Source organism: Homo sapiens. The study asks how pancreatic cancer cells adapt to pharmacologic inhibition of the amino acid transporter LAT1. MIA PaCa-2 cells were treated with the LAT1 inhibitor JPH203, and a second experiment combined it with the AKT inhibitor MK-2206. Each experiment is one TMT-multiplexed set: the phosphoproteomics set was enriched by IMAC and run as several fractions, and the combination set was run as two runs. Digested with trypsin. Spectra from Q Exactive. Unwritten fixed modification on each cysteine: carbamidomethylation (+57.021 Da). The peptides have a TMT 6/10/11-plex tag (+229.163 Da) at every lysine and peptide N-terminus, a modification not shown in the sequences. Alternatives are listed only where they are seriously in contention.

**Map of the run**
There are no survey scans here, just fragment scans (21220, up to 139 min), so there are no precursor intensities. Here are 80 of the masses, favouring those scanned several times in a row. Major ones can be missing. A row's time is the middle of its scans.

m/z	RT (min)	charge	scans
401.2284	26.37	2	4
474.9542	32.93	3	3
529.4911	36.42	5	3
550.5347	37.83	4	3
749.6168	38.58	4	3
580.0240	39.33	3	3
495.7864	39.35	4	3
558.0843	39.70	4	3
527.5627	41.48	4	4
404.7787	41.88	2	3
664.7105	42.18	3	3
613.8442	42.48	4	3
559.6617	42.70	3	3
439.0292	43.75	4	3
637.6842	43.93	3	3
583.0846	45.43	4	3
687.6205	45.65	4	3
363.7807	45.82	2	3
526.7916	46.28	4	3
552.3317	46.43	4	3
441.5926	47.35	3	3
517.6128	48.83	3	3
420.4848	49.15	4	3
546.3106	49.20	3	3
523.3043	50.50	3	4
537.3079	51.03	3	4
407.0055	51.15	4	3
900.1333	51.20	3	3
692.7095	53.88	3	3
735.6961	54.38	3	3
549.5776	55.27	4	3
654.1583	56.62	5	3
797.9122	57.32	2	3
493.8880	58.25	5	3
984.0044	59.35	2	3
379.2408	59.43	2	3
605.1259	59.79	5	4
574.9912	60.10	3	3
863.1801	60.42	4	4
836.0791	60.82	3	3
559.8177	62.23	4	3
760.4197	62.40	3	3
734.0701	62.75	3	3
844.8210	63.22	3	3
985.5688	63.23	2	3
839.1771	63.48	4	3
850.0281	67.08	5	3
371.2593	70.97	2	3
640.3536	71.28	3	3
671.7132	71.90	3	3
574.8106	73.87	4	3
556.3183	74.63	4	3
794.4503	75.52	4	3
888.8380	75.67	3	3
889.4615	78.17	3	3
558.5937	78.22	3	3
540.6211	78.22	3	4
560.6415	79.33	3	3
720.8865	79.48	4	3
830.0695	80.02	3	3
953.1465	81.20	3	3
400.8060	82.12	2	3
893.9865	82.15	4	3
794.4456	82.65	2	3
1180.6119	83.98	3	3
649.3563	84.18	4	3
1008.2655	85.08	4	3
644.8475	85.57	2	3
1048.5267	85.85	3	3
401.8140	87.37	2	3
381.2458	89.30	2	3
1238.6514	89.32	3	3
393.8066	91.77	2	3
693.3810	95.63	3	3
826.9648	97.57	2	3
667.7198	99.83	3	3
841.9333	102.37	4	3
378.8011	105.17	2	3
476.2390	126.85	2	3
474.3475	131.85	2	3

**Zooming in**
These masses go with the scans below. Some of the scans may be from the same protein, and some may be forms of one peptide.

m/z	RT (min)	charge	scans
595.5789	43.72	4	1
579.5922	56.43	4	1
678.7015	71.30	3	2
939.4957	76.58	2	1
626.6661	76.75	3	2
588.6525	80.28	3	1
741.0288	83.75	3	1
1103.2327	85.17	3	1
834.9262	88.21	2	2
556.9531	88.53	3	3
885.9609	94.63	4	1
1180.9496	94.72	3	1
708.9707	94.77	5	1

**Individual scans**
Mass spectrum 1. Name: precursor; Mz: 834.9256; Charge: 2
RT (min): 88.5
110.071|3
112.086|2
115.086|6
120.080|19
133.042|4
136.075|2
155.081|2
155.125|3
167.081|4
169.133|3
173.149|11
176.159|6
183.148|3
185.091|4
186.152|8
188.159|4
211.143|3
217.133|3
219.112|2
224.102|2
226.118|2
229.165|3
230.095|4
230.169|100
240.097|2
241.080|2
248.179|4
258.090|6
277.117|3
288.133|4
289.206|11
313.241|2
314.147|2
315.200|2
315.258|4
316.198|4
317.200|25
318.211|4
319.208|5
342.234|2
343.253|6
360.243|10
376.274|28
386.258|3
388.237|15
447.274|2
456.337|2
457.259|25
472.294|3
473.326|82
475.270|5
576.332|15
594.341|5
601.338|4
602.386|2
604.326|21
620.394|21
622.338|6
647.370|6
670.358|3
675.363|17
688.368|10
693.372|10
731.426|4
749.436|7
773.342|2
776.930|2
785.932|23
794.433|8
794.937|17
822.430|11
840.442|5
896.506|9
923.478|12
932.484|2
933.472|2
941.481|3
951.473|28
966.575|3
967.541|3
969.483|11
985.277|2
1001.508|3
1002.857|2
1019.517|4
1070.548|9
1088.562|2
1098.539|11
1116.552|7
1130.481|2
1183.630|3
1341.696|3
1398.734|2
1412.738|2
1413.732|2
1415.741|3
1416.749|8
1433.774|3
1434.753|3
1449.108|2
Top hit: SAS(+79.97)FAFEFPK (99%)
Peak assignments: 120.080 Imm-F, 219.112 int. FA, 230.169 intact tag, 277.117 int. FE, 289.206 a1+, 317.200 b1+, 360.243 a2+, 376.274 y1+, 388.237 b2+, 457.259 b3-H3PO4+, 473.326 y2+, 475.270 y6-H2O++, 602.386 y3-H2O+, 604.326 b4-H3PO4+, 620.394 y3+, 675.363 b5-H3PO4+, 731.426 y4-H2O+, 749.436 y4+, 773.342 b5+, 785.932 prec-H3PO4++, 822.430 b6-H3PO4+, 896.506 y5+, 951.473 b7-H3PO4+, 967.541 y6+, 1098.539 b8-H3PO4+, 1183.630 y8-H3PO4+

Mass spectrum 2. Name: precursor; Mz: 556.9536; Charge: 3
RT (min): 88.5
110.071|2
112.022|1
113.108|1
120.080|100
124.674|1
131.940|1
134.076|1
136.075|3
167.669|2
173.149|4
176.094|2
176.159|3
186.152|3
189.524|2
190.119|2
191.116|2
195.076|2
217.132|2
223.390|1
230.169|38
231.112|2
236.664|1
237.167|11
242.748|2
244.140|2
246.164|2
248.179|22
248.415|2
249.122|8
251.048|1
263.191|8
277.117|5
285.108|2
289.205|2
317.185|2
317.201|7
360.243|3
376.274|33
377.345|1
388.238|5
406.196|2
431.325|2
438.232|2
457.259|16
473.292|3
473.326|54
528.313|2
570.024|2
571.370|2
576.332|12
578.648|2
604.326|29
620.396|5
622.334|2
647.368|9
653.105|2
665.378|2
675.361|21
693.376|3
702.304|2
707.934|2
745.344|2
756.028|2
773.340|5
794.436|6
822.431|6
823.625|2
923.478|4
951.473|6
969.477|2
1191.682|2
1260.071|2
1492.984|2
The same neutral mass as scan 1, at another charge and at about the same time. The peaks in common include scan 1's b1+, b2+, b5+, y1+, y2+ and y3+.
Top hit: SAS(+79.97)FAFEFPK (99%)
Peak assignments: 120.080 Imm-F, 230.169 intact tag, 237.167 y2++, 249.122 int. FE-CO, 277.117 int. FE, 289.205 a1+, 317.201 b1+, 360.243 a2+, 376.274 y1+, 388.238 b2+, 457.259 b3-H3PO4+, 473.326 y2+, 604.326 b4-H3PO4+, 620.396 y3+, 675.361 b5-H3PO4+, 702.304 b4+, 745.344 a5+, 773.340 b5+, 822.431 b6-H3PO4+, 951.473 b7-H3PO4+

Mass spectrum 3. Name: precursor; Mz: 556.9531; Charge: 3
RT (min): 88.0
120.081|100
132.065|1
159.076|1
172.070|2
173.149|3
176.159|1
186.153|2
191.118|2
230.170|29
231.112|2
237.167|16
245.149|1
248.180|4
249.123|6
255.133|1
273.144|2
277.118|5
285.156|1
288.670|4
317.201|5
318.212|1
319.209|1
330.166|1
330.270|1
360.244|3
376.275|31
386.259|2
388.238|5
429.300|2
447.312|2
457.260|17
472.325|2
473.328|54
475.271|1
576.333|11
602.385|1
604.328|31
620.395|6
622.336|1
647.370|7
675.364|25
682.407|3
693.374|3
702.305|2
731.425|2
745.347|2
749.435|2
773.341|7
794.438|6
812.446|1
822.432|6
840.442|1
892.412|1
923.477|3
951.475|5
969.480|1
The same neutral mass as scan 1, in a different charge state and at about the same time. The peaks in common include that scan's b1+, b2+, b5+, y1+, y2+, y3+ and y4+.
Top hit: SAS(+79.97)FAFEFPK (99%)
Peak assignments: 120.081 Imm-F, 230.170 intact tag, 237.167 y2++, 249.123 int. FE-CO, 277.118 int. FE, 317.201 b1+, 360.244 a2+, 376.275 y1+, 388.238 b2+, 457.260 b3-H3PO4+, 473.328 y2+, 475.271 y6-H2O++, 602.385 y3-H2O+, 604.328 b4-H3PO4+, 620.395 y3+, 675.364 b5-H3PO4+, 702.305 b4+, 731.425 y4-H2O+, 745.347 a5+, 749.435 y4+, 773.341 b5+, 822.432 b6-H3PO4+, 951.475 b7-H3PO4+

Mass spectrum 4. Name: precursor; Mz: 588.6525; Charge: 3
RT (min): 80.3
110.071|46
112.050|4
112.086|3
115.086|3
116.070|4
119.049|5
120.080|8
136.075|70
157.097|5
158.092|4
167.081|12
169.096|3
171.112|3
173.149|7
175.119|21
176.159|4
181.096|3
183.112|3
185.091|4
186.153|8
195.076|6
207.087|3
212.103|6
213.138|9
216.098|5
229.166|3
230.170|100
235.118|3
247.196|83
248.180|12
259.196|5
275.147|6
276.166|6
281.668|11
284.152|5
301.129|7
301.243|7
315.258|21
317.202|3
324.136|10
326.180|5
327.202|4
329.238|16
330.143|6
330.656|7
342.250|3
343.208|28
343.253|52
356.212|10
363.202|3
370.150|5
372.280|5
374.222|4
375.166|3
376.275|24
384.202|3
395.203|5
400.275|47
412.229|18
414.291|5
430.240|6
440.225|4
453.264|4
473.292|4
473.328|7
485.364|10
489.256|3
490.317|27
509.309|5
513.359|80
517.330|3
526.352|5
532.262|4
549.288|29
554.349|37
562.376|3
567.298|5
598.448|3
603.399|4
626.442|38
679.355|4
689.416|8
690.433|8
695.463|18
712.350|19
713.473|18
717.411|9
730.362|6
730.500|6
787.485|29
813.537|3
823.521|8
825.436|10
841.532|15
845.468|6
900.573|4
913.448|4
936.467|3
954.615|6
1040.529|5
Top hit: VALLSQLYHS(+79.97)PAR (99%)
Peak assignments: 110.071 Imm-H, 112.086 Imm-R-NH3, 136.075 Imm-Y, 158.092 y1-NH3+, 169.096 int. PA, 175.119 y1+, 216.098 int. SQ, 230.170 intact tag, 275.147 y5-H3PO4++, 301.129 int. YH, 301.243 a1+, 324.136 y5++, 326.180 y3-NH3+, 329.238 b1+, 343.208 y3+, 372.280 a2+, 400.275 b2+, 412.229 y4-H3PO4+, 485.364 a3+, 513.359 b3+, 549.288 y5-H3PO4+, 598.448 a4+, 626.442 b4+, 695.463 b5-H2O+, 712.350 y6-H3PO4+, 713.473 b5+, 813.537 a6+, 823.521 b6-H2O+, 825.436 y7-H3PO4+, 841.532 b6+, 954.615 b7+, 1040.529 y9-H3PO4+

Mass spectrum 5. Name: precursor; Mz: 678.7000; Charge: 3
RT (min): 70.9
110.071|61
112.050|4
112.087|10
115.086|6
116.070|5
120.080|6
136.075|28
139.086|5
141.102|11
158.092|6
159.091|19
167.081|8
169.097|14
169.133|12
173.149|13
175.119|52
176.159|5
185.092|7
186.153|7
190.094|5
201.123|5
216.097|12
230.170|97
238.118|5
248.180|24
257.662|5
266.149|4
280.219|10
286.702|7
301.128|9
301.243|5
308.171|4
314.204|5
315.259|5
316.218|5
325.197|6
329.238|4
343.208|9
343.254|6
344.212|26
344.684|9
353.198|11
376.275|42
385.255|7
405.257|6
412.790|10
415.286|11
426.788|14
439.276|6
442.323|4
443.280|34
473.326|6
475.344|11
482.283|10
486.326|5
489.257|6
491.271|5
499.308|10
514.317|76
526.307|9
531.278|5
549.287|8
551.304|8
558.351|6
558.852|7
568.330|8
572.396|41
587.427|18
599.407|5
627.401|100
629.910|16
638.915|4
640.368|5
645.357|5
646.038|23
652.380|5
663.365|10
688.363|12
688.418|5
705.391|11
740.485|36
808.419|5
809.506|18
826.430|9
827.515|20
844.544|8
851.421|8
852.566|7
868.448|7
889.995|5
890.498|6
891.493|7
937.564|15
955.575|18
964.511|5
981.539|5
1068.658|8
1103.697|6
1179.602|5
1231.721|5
Top hit: NVALLSQLYHS(+79.97)PARR (99%)
Peak assignments: 110.071 Imm-H, 112.087 Imm-R-NH3, 136.075 Imm-Y, 141.102 int. PA-CO, 158.092 y1-NH3+, 169.097 int. PA, 175.119 y1+, 201.123 int. LS, 216.097 int. SQ, 230.170 intact tag, 301.128 int. YH, 314.204 int. LLS, 316.218 a1+, 325.197 int. PAR, 344.212 b1+, 353.198 y6-H3PO4++, 415.286 a2+, 443.280 b2+, 482.283 y4-NH3+, 486.326 a3+, 491.271 y8-H3PO4++, 499.308 y4+, 514.317 b3+, 568.330 y5-H3PO4+, 599.407 a4+, 627.401 b4+, 646.038 prec-H3PO4+++, 705.391 y6-H3PO4+, 740.485 b5+, 809.506 b6-H2O+, 827.515 b6+, 868.448 y7-H3PO4+, 937.564 b7-H2O+, 955.575 b7+, 981.539 y8-H3PO4+, 1068.658 b8+, 1231.721 b9+

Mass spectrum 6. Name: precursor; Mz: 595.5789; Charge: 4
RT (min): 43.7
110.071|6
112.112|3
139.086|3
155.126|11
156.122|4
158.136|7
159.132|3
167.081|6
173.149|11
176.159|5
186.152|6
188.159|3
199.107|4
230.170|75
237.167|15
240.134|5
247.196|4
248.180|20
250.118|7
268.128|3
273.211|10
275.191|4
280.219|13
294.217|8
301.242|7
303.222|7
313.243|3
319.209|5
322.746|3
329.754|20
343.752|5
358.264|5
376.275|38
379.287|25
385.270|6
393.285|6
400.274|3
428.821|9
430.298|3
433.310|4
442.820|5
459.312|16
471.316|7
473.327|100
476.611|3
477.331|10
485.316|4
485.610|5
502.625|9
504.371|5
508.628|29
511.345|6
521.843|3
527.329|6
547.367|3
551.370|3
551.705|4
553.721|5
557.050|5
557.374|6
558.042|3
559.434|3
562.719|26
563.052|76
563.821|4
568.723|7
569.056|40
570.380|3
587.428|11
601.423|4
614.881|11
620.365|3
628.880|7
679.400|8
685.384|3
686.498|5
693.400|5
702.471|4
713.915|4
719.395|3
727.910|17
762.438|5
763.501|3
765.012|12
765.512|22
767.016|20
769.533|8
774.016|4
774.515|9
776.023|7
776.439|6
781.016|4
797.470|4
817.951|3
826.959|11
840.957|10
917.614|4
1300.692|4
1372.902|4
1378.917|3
Top hit: unknown

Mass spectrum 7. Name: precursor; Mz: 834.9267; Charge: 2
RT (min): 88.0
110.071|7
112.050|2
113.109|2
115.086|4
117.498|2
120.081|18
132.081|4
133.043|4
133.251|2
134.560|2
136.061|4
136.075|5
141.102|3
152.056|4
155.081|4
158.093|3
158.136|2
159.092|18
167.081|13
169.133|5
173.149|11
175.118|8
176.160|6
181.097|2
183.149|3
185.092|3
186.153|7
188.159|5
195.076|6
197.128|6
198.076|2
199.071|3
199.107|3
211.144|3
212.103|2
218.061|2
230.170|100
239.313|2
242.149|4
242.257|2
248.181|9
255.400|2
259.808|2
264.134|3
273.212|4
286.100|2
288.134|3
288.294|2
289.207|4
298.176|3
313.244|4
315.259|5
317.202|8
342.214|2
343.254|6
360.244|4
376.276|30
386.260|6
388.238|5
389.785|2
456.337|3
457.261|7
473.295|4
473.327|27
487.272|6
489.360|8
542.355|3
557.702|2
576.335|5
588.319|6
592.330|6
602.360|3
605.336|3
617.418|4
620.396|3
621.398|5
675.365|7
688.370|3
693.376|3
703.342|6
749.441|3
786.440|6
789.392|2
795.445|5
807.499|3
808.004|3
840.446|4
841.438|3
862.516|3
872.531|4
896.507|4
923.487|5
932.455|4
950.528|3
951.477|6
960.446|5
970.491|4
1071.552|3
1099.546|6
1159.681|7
Same neutral mass as scan 2, at another charge. Recurring here: that scan's b1+, b2+, y1+, y2+ and y3+.
Top hit: SAS(+79.97)FAFEFPK (99%)
Peak assignments: 120.081 Imm-F, 230.170 intact tag, 289.207 a1+, 317.202 b1+, 360.244 a2+, 376.276 y1+, 388.238 b2+, 457.261 b3-H3PO4+, 473.327 y2+, 620.396 y3+, 675.365 b5-H3PO4+, 749.441 y4+, 896.507 y5+, 951.477 b7-H3PO4+

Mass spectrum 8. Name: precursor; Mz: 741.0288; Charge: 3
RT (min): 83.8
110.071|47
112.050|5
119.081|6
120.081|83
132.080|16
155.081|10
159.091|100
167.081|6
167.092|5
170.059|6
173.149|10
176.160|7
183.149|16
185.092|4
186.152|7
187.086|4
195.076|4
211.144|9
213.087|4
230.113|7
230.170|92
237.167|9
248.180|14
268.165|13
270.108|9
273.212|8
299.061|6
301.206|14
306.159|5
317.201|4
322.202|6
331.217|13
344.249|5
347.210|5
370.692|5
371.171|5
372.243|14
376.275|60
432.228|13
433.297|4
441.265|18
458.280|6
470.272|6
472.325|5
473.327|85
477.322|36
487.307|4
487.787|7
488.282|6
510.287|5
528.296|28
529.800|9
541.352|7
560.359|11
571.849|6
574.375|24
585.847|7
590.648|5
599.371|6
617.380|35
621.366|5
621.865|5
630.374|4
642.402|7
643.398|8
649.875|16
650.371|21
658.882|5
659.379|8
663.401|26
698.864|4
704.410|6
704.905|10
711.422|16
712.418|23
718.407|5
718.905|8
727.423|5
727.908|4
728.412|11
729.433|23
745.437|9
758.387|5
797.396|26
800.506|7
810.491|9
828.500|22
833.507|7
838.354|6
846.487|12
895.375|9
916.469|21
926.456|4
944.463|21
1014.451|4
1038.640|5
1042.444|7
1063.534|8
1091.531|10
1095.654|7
Top hit: AASS(+79.97)PDGFFWTQGSPK (55%); else AAS(+79.97)SPDGFFWTQGSPK (45%)
Peak assignments (top candidate): 120.081 Imm-F, 159.091 Imm-W, 167.081 int. SP-H2O, 185.092 int. SP, 213.087 int. PD, 230.113 int. TQ, 230.170 intact tag, 237.167 y2++, 270.108 int. PDG, 273.212 a1+, 301.206 b1+, 344.249 a2+, 372.243 b2+, 376.275 y1+, 441.265 b3-H2O+, 473.327 y2+, 528.296 b4-H3PO4+, 560.359 y3+, 599.371 y4-H2O+, 617.380 y4+, 727.423 y5-H2O+, 728.412 y5-NH3+, 745.437 y5+, 797.396 b7-H3PO4+, 838.354 b6+, 846.487 y6+, 895.375 b7+, 944.463 b8-H3PO4+, 1014.451 a8+, 1042.444 b8+, 1091.531 b9-H3PO4+

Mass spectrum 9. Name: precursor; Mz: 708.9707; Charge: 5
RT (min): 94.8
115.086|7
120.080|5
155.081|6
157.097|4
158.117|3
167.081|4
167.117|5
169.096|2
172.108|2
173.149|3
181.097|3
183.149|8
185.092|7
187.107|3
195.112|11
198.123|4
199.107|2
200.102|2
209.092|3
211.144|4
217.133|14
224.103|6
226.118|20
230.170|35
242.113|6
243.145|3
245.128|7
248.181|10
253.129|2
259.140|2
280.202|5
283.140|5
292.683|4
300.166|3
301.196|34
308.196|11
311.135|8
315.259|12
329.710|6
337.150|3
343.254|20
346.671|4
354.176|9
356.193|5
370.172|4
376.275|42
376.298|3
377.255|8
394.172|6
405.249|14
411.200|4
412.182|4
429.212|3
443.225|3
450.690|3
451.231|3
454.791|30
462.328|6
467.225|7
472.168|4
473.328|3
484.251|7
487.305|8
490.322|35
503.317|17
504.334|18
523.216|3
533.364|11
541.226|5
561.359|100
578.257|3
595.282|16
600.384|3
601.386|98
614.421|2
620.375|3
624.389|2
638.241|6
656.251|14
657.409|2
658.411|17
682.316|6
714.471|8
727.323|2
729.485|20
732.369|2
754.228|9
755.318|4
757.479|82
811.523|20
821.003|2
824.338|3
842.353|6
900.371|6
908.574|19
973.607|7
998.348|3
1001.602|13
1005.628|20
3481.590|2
Top hit: LFAPVPFPSGSTEDVS(+79.97)PSGPQQPPPLPQK isolated at M+1 (50%); else LFAPVPFPS(+79.97)GSTEDVSPSGPQQPPPLPQK isolated at M+1 (15%); else LFAPVPFPSGS(+79.97)TEDVSPSGPQQPPPLPQK isolated at M+1 (10%); else LFAPVPFPSGSTEDVSPS(+79.97)GPQQPPPLPQK isolated at M+1 (10%)
Peak assignments (top candidate): 120.080 Imm-F, 155.081 int. GP, 157.097 int. PS-CO, 167.081 int. PS-H2O, 167.117 int. PP-CO, 169.096 int. AP, 183.149 int. PL-CO, 185.092 int. PS, 195.112 int. PP, 198.123 int. PQ-CO, 211.144 int. PL, 217.133 int. PF-CO, 224.103 int. PSG-H2O, 226.118 int. PQ, 230.170 intact tag, 242.113 int. PSG, 245.128 int. PF, 283.140 int. GPQ, 292.683 y3-NH3++, 301.196 y3++, 308.196 int. PPL, 315.259 a1+, 343.254 b1+, 354.176 int. PQQ, 370.172 int. SGPQ, 376.275 y1+, 405.249 int. PPPL, 411.200 int. GPQQ, 429.212 int. PFPS, 451.231 int. PQQP, 454.791 y6++, 462.328 a2+, 467.225 int. PSGPQ, 487.305 y2-NH3+, 490.322 b2+, 503.317 y7++, 504.334 y2+, 533.364 a3+, 561.359 b3+, 595.282 int. PSGPQQ, 601.386 y3+, 658.411 b4+, 714.471 y4+, 729.485 a5+, 757.479 b5+, 811.523 y5+, 908.574 y6+, 973.607 a7+, 1001.602 b7+, 1005.628 y7+

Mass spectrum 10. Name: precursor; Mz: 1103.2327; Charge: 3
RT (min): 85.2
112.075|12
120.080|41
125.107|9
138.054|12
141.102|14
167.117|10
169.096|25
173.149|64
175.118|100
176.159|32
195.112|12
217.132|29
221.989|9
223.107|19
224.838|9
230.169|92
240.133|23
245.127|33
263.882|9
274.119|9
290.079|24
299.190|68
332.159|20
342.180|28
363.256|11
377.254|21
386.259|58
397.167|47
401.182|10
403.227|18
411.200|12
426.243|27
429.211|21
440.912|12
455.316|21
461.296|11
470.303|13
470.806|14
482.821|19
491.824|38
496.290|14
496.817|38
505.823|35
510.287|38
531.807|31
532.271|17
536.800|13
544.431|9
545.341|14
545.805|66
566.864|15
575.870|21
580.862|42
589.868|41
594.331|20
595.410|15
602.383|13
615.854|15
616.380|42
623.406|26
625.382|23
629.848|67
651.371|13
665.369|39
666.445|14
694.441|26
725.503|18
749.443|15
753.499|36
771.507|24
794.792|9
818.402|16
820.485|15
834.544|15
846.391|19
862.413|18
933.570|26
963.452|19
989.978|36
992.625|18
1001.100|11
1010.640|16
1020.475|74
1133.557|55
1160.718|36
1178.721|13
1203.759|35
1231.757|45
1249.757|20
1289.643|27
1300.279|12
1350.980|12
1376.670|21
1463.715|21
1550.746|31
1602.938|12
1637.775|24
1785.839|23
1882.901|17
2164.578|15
Top hit: S(+79.97)PKPAAPAAPPFSSSSGVLGTGLCELDR (99%)
Peak assignments: 120.080 Imm-F, 141.102 int. PA-CO, 167.117 int. PP-CO, 169.096 int. PA, 175.118 y1+, 195.112 int. PP, 217.132 int. PF-CO, 230.169 intact tag, 240.133 int. PAA, 245.127 int. PF, 274.119 int. LC, 290.079 int. CE, 332.159 int. PFS, 342.180 int. PPF, 377.254 b3-H3PO4++, 397.167 b1+, 403.227 y3+, 426.243 b3++, 429.211 int. PPFS, 455.316 int. PK, 461.296 b5-H3PO4++, 496.817 b6-H3PO4++, 510.287 b5++, 532.271 y4+, 536.800 b6-H2O++, 545.341 b7-H3PO4++, 545.805 b6++, 580.862 b8-H3PO4++, 594.331 b7++, 616.380 b9-H3PO4++, 623.406 int. PKPA, 629.848 b8++, 665.369 b9++, 694.441 int. PKPAA, 753.499 b3-H3PO4+, 862.413 y7+, 963.452 y8+, 989.978 y19++, 992.625 b6-H3PO4+, 1020.475 y9+, 1133.557 y10+, 1160.718 b8-H3PO4+, 1231.757 b9-H3PO4+, 1289.643 y12+, 1376.670 y13+, 1463.715 y14+, 1550.746 y15+, 1637.775 y16+

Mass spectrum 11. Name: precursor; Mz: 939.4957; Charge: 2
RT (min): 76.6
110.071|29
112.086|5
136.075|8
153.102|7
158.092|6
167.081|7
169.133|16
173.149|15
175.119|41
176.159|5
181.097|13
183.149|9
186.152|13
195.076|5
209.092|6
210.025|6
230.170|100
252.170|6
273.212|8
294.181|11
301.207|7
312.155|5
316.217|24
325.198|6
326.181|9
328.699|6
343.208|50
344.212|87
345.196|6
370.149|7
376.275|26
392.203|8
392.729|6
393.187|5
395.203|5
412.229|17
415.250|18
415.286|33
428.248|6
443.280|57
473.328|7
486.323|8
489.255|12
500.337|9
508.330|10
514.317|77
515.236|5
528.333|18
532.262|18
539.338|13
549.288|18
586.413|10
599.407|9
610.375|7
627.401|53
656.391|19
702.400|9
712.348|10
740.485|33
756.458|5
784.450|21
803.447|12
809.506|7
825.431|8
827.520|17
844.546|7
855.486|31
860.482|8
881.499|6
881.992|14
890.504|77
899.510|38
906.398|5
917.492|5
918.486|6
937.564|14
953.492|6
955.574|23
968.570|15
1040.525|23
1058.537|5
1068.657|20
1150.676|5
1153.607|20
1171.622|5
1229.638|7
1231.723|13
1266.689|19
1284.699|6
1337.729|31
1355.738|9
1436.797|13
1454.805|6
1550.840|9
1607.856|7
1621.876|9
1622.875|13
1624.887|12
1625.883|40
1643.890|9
Against scan 4, the neutral mass is about 114.04 Da heavier. Shared peaks include that scan's y1+ and y3+. Shifted by that mass: that scan's b1+ to 443.280 (b2+ here), b2+ to 514.317 (b3+ here), b3+ to 627.401 (b4+ here), b4+ to 740.485 (b5+ here), b5+ to 827.520 (b6+ here).
Top hit: NVALLSQLYHS(+79.97)PAR (99%)
Peak assignments: 110.071 Imm-H, 112.086 Imm-R-NH3, 136.075 Imm-Y, 158.092 y1-NH3+, 175.119 y1+, 230.170 intact tag, 316.217 a1+, 325.198 y3-H2O+, 326.181 y3-NH3+, 343.208 y3+, 344.212 b1+, 412.229 y4-H3PO4+, 415.286 a2+, 443.280 b2+, 486.323 a3+, 514.317 b3+, 549.288 y5-H3PO4+, 599.407 a4+, 610.375 b4-NH3+, 627.401 b4+, 712.348 y6-H3PO4+, 740.485 b5+, 803.447 b13-H3PO4++, 809.506 b6-H2O+, 825.431 y7-H3PO4+, 827.520 b6+, 890.504 prec-H3PO4++, 937.564 b7-H2O+, 953.492 y8-H3PO4+, 955.574 b7+, 1040.525 y9-H3PO4+, 1068.657 b8+, 1153.607 y10-H3PO4+, 1231.723 b9+, 1266.689 y11-H3PO4+, 1337.729 y12-H3PO4+, 1436.797 y13-H3PO4+

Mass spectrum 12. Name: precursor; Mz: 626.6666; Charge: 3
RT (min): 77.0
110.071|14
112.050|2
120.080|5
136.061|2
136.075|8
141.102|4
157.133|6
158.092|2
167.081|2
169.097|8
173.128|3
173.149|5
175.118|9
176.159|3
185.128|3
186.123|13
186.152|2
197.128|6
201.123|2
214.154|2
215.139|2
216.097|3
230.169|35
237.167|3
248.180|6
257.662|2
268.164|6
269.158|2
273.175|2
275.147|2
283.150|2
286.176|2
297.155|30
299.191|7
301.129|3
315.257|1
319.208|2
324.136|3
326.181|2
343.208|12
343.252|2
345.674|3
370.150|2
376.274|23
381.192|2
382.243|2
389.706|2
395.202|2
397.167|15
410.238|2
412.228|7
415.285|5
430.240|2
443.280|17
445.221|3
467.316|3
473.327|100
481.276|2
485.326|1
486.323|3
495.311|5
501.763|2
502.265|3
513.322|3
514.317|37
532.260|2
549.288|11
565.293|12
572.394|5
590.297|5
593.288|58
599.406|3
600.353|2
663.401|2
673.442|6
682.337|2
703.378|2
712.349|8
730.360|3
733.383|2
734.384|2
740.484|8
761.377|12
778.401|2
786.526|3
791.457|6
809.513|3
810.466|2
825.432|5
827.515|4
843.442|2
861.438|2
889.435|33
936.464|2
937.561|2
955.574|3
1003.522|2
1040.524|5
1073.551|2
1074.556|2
The same neutral mass as scan 11, at another charge and at about the same time. Shared peaks include that scan's b2+, b3+, b5+, b6+, b7+, y1+ and y3+.
Top hit: NVALLSQLYHS(+79.97)PAR (99%)
Peak assignments: 110.071 Imm-H, 136.075 Imm-Y, 158.092 y1-NH3+, 175.118 y1+, 230.169 intact tag, 275.147 y5-H3PO4++, 324.136 y5++, 326.181 y3-NH3+, 343.208 y3+, 412.228 y4-H3PO4+, 415.285 a2+, 443.280 b2+, 486.323 a3+, 514.317 b3+, 549.288 y5-H3PO4+, 712.349 y6-H3PO4+, 740.484 b5+, 809.513 b6-H2O+, 825.432 y7-H3PO4+, 827.515 b6+, 937.561 b7-H2O+, 955.574 b7+, 1040.524 y9-H3PO4+

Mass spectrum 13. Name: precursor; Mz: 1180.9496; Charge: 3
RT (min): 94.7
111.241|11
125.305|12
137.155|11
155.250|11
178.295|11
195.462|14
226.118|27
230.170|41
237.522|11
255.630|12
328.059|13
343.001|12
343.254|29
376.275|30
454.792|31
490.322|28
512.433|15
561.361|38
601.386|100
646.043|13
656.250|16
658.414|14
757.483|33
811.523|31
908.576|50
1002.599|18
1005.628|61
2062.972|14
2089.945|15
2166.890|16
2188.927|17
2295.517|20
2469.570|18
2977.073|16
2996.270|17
Top hit: LFAPVPFPSGSTEDVS(+79.97)PSGPQQPPPLPQK isolated at M+1 (45%); else LFAPVPFPS(+79.97)GSTEDVSPSGPQQPPPLPQK isolated at M+1 (15%); else LFAPVPFPSGS(+79.97)TEDVSPSGPQQPPPLPQK isolated at M+1 (10%); else LFAPVPFPSGSTEDVSPS(+79.97)GPQQPPPLPQK isolated at M+1 (10%)
Peak assignments (top candidate): 226.118 int. PQ, 230.170 intact tag, 343.254 b1+, 376.275 y1+, 454.792 y6++, 490.322 b2+, 561.361 b3+, 601.386 y3+, 658.414 b4+, 757.483 b5+, 811.523 y5+, 908.576 y6+, 1005.628 y7+

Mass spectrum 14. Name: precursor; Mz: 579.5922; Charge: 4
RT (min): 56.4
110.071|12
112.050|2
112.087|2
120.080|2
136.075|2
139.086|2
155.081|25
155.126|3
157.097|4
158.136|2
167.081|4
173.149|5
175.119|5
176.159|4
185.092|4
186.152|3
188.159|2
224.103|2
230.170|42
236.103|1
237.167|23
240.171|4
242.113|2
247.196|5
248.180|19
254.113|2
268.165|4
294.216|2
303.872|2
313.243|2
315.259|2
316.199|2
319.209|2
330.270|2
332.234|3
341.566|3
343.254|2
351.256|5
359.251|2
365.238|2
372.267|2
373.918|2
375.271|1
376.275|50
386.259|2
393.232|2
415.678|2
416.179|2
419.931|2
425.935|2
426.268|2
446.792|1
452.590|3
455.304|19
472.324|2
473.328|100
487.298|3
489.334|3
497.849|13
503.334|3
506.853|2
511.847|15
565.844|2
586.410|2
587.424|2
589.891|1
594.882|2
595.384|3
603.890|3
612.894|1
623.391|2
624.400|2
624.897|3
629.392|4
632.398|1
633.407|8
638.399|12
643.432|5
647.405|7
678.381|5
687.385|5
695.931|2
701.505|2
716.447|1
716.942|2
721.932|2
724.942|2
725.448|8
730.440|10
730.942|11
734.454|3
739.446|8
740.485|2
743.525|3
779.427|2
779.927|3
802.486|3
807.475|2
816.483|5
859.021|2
Top hit: KRPS(+79.97)LPSSPSPGLPK (98%)
Peak assignments: 112.087 Imm-R-NH3, 155.081 int. PG, 157.097 int. PS-CO, 167.081 int. PS-H2O, 185.092 int. PS, 224.103 int. SPG-H2O, 230.170 intact tag, 237.167 y2++, 242.113 int. SPG, 268.165 int. PGL, 294.216 b1++, 359.251 y1-NH3+, 372.267 b2++, 376.275 y1+, 455.304 b4-H3PO4++, 473.328 y2+, 511.847 b5-H3PO4++, 586.410 y3+, 587.424 b1+, 603.890 b7-H3PO4++, 643.432 y4+, 647.405 b8-H3PO4++, 687.385 b8-H2O++, 695.931 b9-H3PO4++, 739.446 b10-H3PO4++, 740.485 y5+, 743.525 b2+, 779.427 b10-H2O++, 779.927 b10-NH3++, 816.483 b12-H3PO4++

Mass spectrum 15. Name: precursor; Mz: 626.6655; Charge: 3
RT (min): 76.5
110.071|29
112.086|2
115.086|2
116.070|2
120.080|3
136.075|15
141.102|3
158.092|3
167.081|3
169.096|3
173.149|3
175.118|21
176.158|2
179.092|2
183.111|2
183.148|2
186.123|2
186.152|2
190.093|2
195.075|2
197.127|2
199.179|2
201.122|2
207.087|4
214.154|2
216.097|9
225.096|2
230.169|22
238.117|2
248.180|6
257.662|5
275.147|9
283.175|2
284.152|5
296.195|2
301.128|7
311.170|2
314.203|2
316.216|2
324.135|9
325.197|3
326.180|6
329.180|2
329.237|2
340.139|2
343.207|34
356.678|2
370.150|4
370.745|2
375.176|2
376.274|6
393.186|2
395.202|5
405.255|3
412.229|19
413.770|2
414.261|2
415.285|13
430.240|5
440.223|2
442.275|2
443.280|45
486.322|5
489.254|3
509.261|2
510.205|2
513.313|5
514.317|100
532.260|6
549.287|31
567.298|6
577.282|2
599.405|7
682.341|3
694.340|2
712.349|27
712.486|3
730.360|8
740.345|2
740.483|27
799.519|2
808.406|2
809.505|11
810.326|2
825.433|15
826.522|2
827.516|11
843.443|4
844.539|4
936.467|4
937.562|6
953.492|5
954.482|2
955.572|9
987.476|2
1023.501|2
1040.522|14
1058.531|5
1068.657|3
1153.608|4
Same neutral mass as scan 11, at another charge and at about the same time. Shared peaks include scan 11's b2+, b3+, b5+, b6+, b7+, b8+, y1+ and y3+.
Top hit: NVALLSQLYHS(+79.97)PAR (99%)
Peak assignments: 110.071 Imm-H, 112.086 Imm-R-NH3, 136.075 Imm-Y, 141.102 int. PA-CO, 158.092 y1-NH3+, 169.096 int. PA, 175.118 y1+, 183.111 int. LS-H2O, 201.122 int. LS, 216.097 int. SQ, 230.169 intact tag, 275.147 y5-H3PO4++, 296.195 int. LLS-H2O, 301.128 int. YH, 311.170 int. LSQ-H2O, 314.203 int. LLS, 316.216 a1+, 324.135 y5++, 325.197 y3-H2O+, 326.180 y3-NH3+, 329.180 int. LSQ, 343.207 y3+, 356.678 y6-H3PO4++, 412.229 y4-H3PO4+, 415.285 a2+, 443.280 b2+, 486.322 a3+, 510.205 y4+, 514.317 b3+, 549.287 y5-H3PO4+, 712.349 y6-H3PO4+, 712.486 a5+, 740.483 b5+, 799.519 a6+, 808.406 b12-NH3++, 809.505 b6-H2O+, 810.326 y6+, 825.433 y7-H3PO4+, 827.516 b6+, 937.562 b7-H2O+, 953.492 y8-H3PO4+, 955.572 b7+, 1040.522 y9-H3PO4+, 1068.657 b8+, 1153.608 y10-H3PO4+

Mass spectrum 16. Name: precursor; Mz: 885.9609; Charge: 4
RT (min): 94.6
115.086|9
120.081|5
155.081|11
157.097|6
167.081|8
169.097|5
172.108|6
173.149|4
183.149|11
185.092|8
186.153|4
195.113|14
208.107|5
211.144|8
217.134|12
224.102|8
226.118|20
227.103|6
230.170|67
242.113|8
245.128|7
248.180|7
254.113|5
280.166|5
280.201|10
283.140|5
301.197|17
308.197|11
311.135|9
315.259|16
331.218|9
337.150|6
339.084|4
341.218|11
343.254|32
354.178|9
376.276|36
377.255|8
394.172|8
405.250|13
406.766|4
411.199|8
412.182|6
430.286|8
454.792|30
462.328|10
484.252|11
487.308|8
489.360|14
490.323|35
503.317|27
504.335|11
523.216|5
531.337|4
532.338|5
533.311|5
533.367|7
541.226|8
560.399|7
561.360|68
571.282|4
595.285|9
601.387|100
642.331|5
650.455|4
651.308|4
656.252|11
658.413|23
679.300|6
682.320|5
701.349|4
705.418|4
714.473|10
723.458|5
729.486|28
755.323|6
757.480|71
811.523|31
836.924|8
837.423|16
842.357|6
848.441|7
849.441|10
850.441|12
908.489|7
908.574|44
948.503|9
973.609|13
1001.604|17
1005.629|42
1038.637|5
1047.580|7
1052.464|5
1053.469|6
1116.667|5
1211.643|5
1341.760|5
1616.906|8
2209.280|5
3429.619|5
Top hit: LFAPVPFPSGSTEDVS(+79.97)PSGPQQPPPLPQK isolated at M+1 (45%); else LFAPVPFPS(+79.97)GSTEDVSPSGPQQPPPLPQK isolated at M+1 (15%); else LFAPVPFPSGS(+79.97)TEDVSPSGPQQPPPLPQK isolated at M+1 (10%); else LFAPVPFPSGSTEDVSPS(+79.97)GPQQPPPLPQK isolated at M+1 (10%)
Peak assignments (top candidate): 120.081 Imm-F, 155.081 int. GP, 157.097 int. PS-CO, 167.081 int. PS-H2O, 169.097 int. AP, 183.149 int. PL-CO, 185.092 int. PS, 195.113 int. PP, 211.144 int. PL, 217.134 int. PF-CO, 224.102 int. PSG-H2O, 226.118 int. PQ, 230.170 intact tag, 242.113 int. PSG, 245.128 int. PF, 283.140 int. GPQ, 301.197 y3++, 308.197 int. PPL, 315.259 a1+, 343.254 b1+, 354.178 int. PQQ, 376.276 y1+, 405.250 int. PPPL, 411.199 int. GPQQ, 454.792 y6++, 462.328 a2+, 487.308 y2-NH3+, 490.323 b2+, 503.317 y7++, 504.335 y2+, 533.311 int. PPLPQ, 533.367 a3+, 561.360 b3+, 595.285 int. PSGPQQ, 601.387 y3+, 658.413 b4+, 714.473 y4+, 729.486 a5+, 757.480 b5+, 811.523 y5+, 908.574 y6+, 973.609 a7+, 1001.604 b7+, 1005.629 y7+, 1116.667 y8-NH3+

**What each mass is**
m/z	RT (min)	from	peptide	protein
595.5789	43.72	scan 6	no label	-
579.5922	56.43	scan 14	KRPS(+79.97)LPSSPSPGLPK	TGFB1I1
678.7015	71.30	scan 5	NVALLSQLYHS(+79.97)PARR	ELAVL1
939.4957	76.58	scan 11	NVALLSQLYHS(+79.97)PAR	ELAVL1
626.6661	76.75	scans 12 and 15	NVALLSQLYHS(+79.97)PAR	ELAVL1
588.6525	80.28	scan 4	VALLSQLYHS(+79.97)PAR	ELAVL1
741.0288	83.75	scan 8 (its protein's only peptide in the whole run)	AASS(+79.97)PDGFFWTQGSPK (site uncertain)	PRAG1 (rests on one peptide)
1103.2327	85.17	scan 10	S(+79.97)PKPAAPAAPPFSSSSGVLGTGLCELDR	TGFB1I1
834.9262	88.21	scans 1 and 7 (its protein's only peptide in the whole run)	SAS(+79.97)FAFEFPK	PRAG1 (rests on one peptide)
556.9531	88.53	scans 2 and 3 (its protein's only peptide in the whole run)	SAS(+79.97)FAFEFPK	PRAG1 (rests on one peptide)
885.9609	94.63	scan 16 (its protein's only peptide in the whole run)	LFAPVPFPSGSTEDVS(+79.97)PSGPQQPPPLPQK isolated at M+1 (only a guess)	PRAG1, if the peptide is right (rests on one peptide)
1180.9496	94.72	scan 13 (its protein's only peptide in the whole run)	LFAPVPFPSGSTEDVS(+79.97)PSGPQQPPPLPQK isolated at M+1 (only a guess)	PRAG1, if the peptide is right (rests on one peptide)
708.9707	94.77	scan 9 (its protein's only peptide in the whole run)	LFAPVPFPSGSTEDVS(+79.97)PSGPQQPPPLPQK isolated at M+1 (site uncertain)	PRAG1 (rests on one peptide)

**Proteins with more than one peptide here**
- Scans 1, 2, 3, 7, 8 and 9: 3 peptides of Inactive tyrosine-protein kinase PRAG1 (PRAG1, Q86YV5). These scans cover residues 694-703, 790-818 and 824-839 of its 1406 residues. Scans 13 and 16 may belong here too.
- Scans 4, 5, 11, 12 and 15: 3 peptides of ELAV-like protein 1 (ELAVL1, Q15717). These scans cover residues 192-206 of its 326 residues.
- Scans 10 and 14: 2 peptides of Transforming growth factor beta-1-induced transcript 1 protein (TGFB1I1, O43294). These scans cover residues 68-95 and 134-148 of its 461 residues.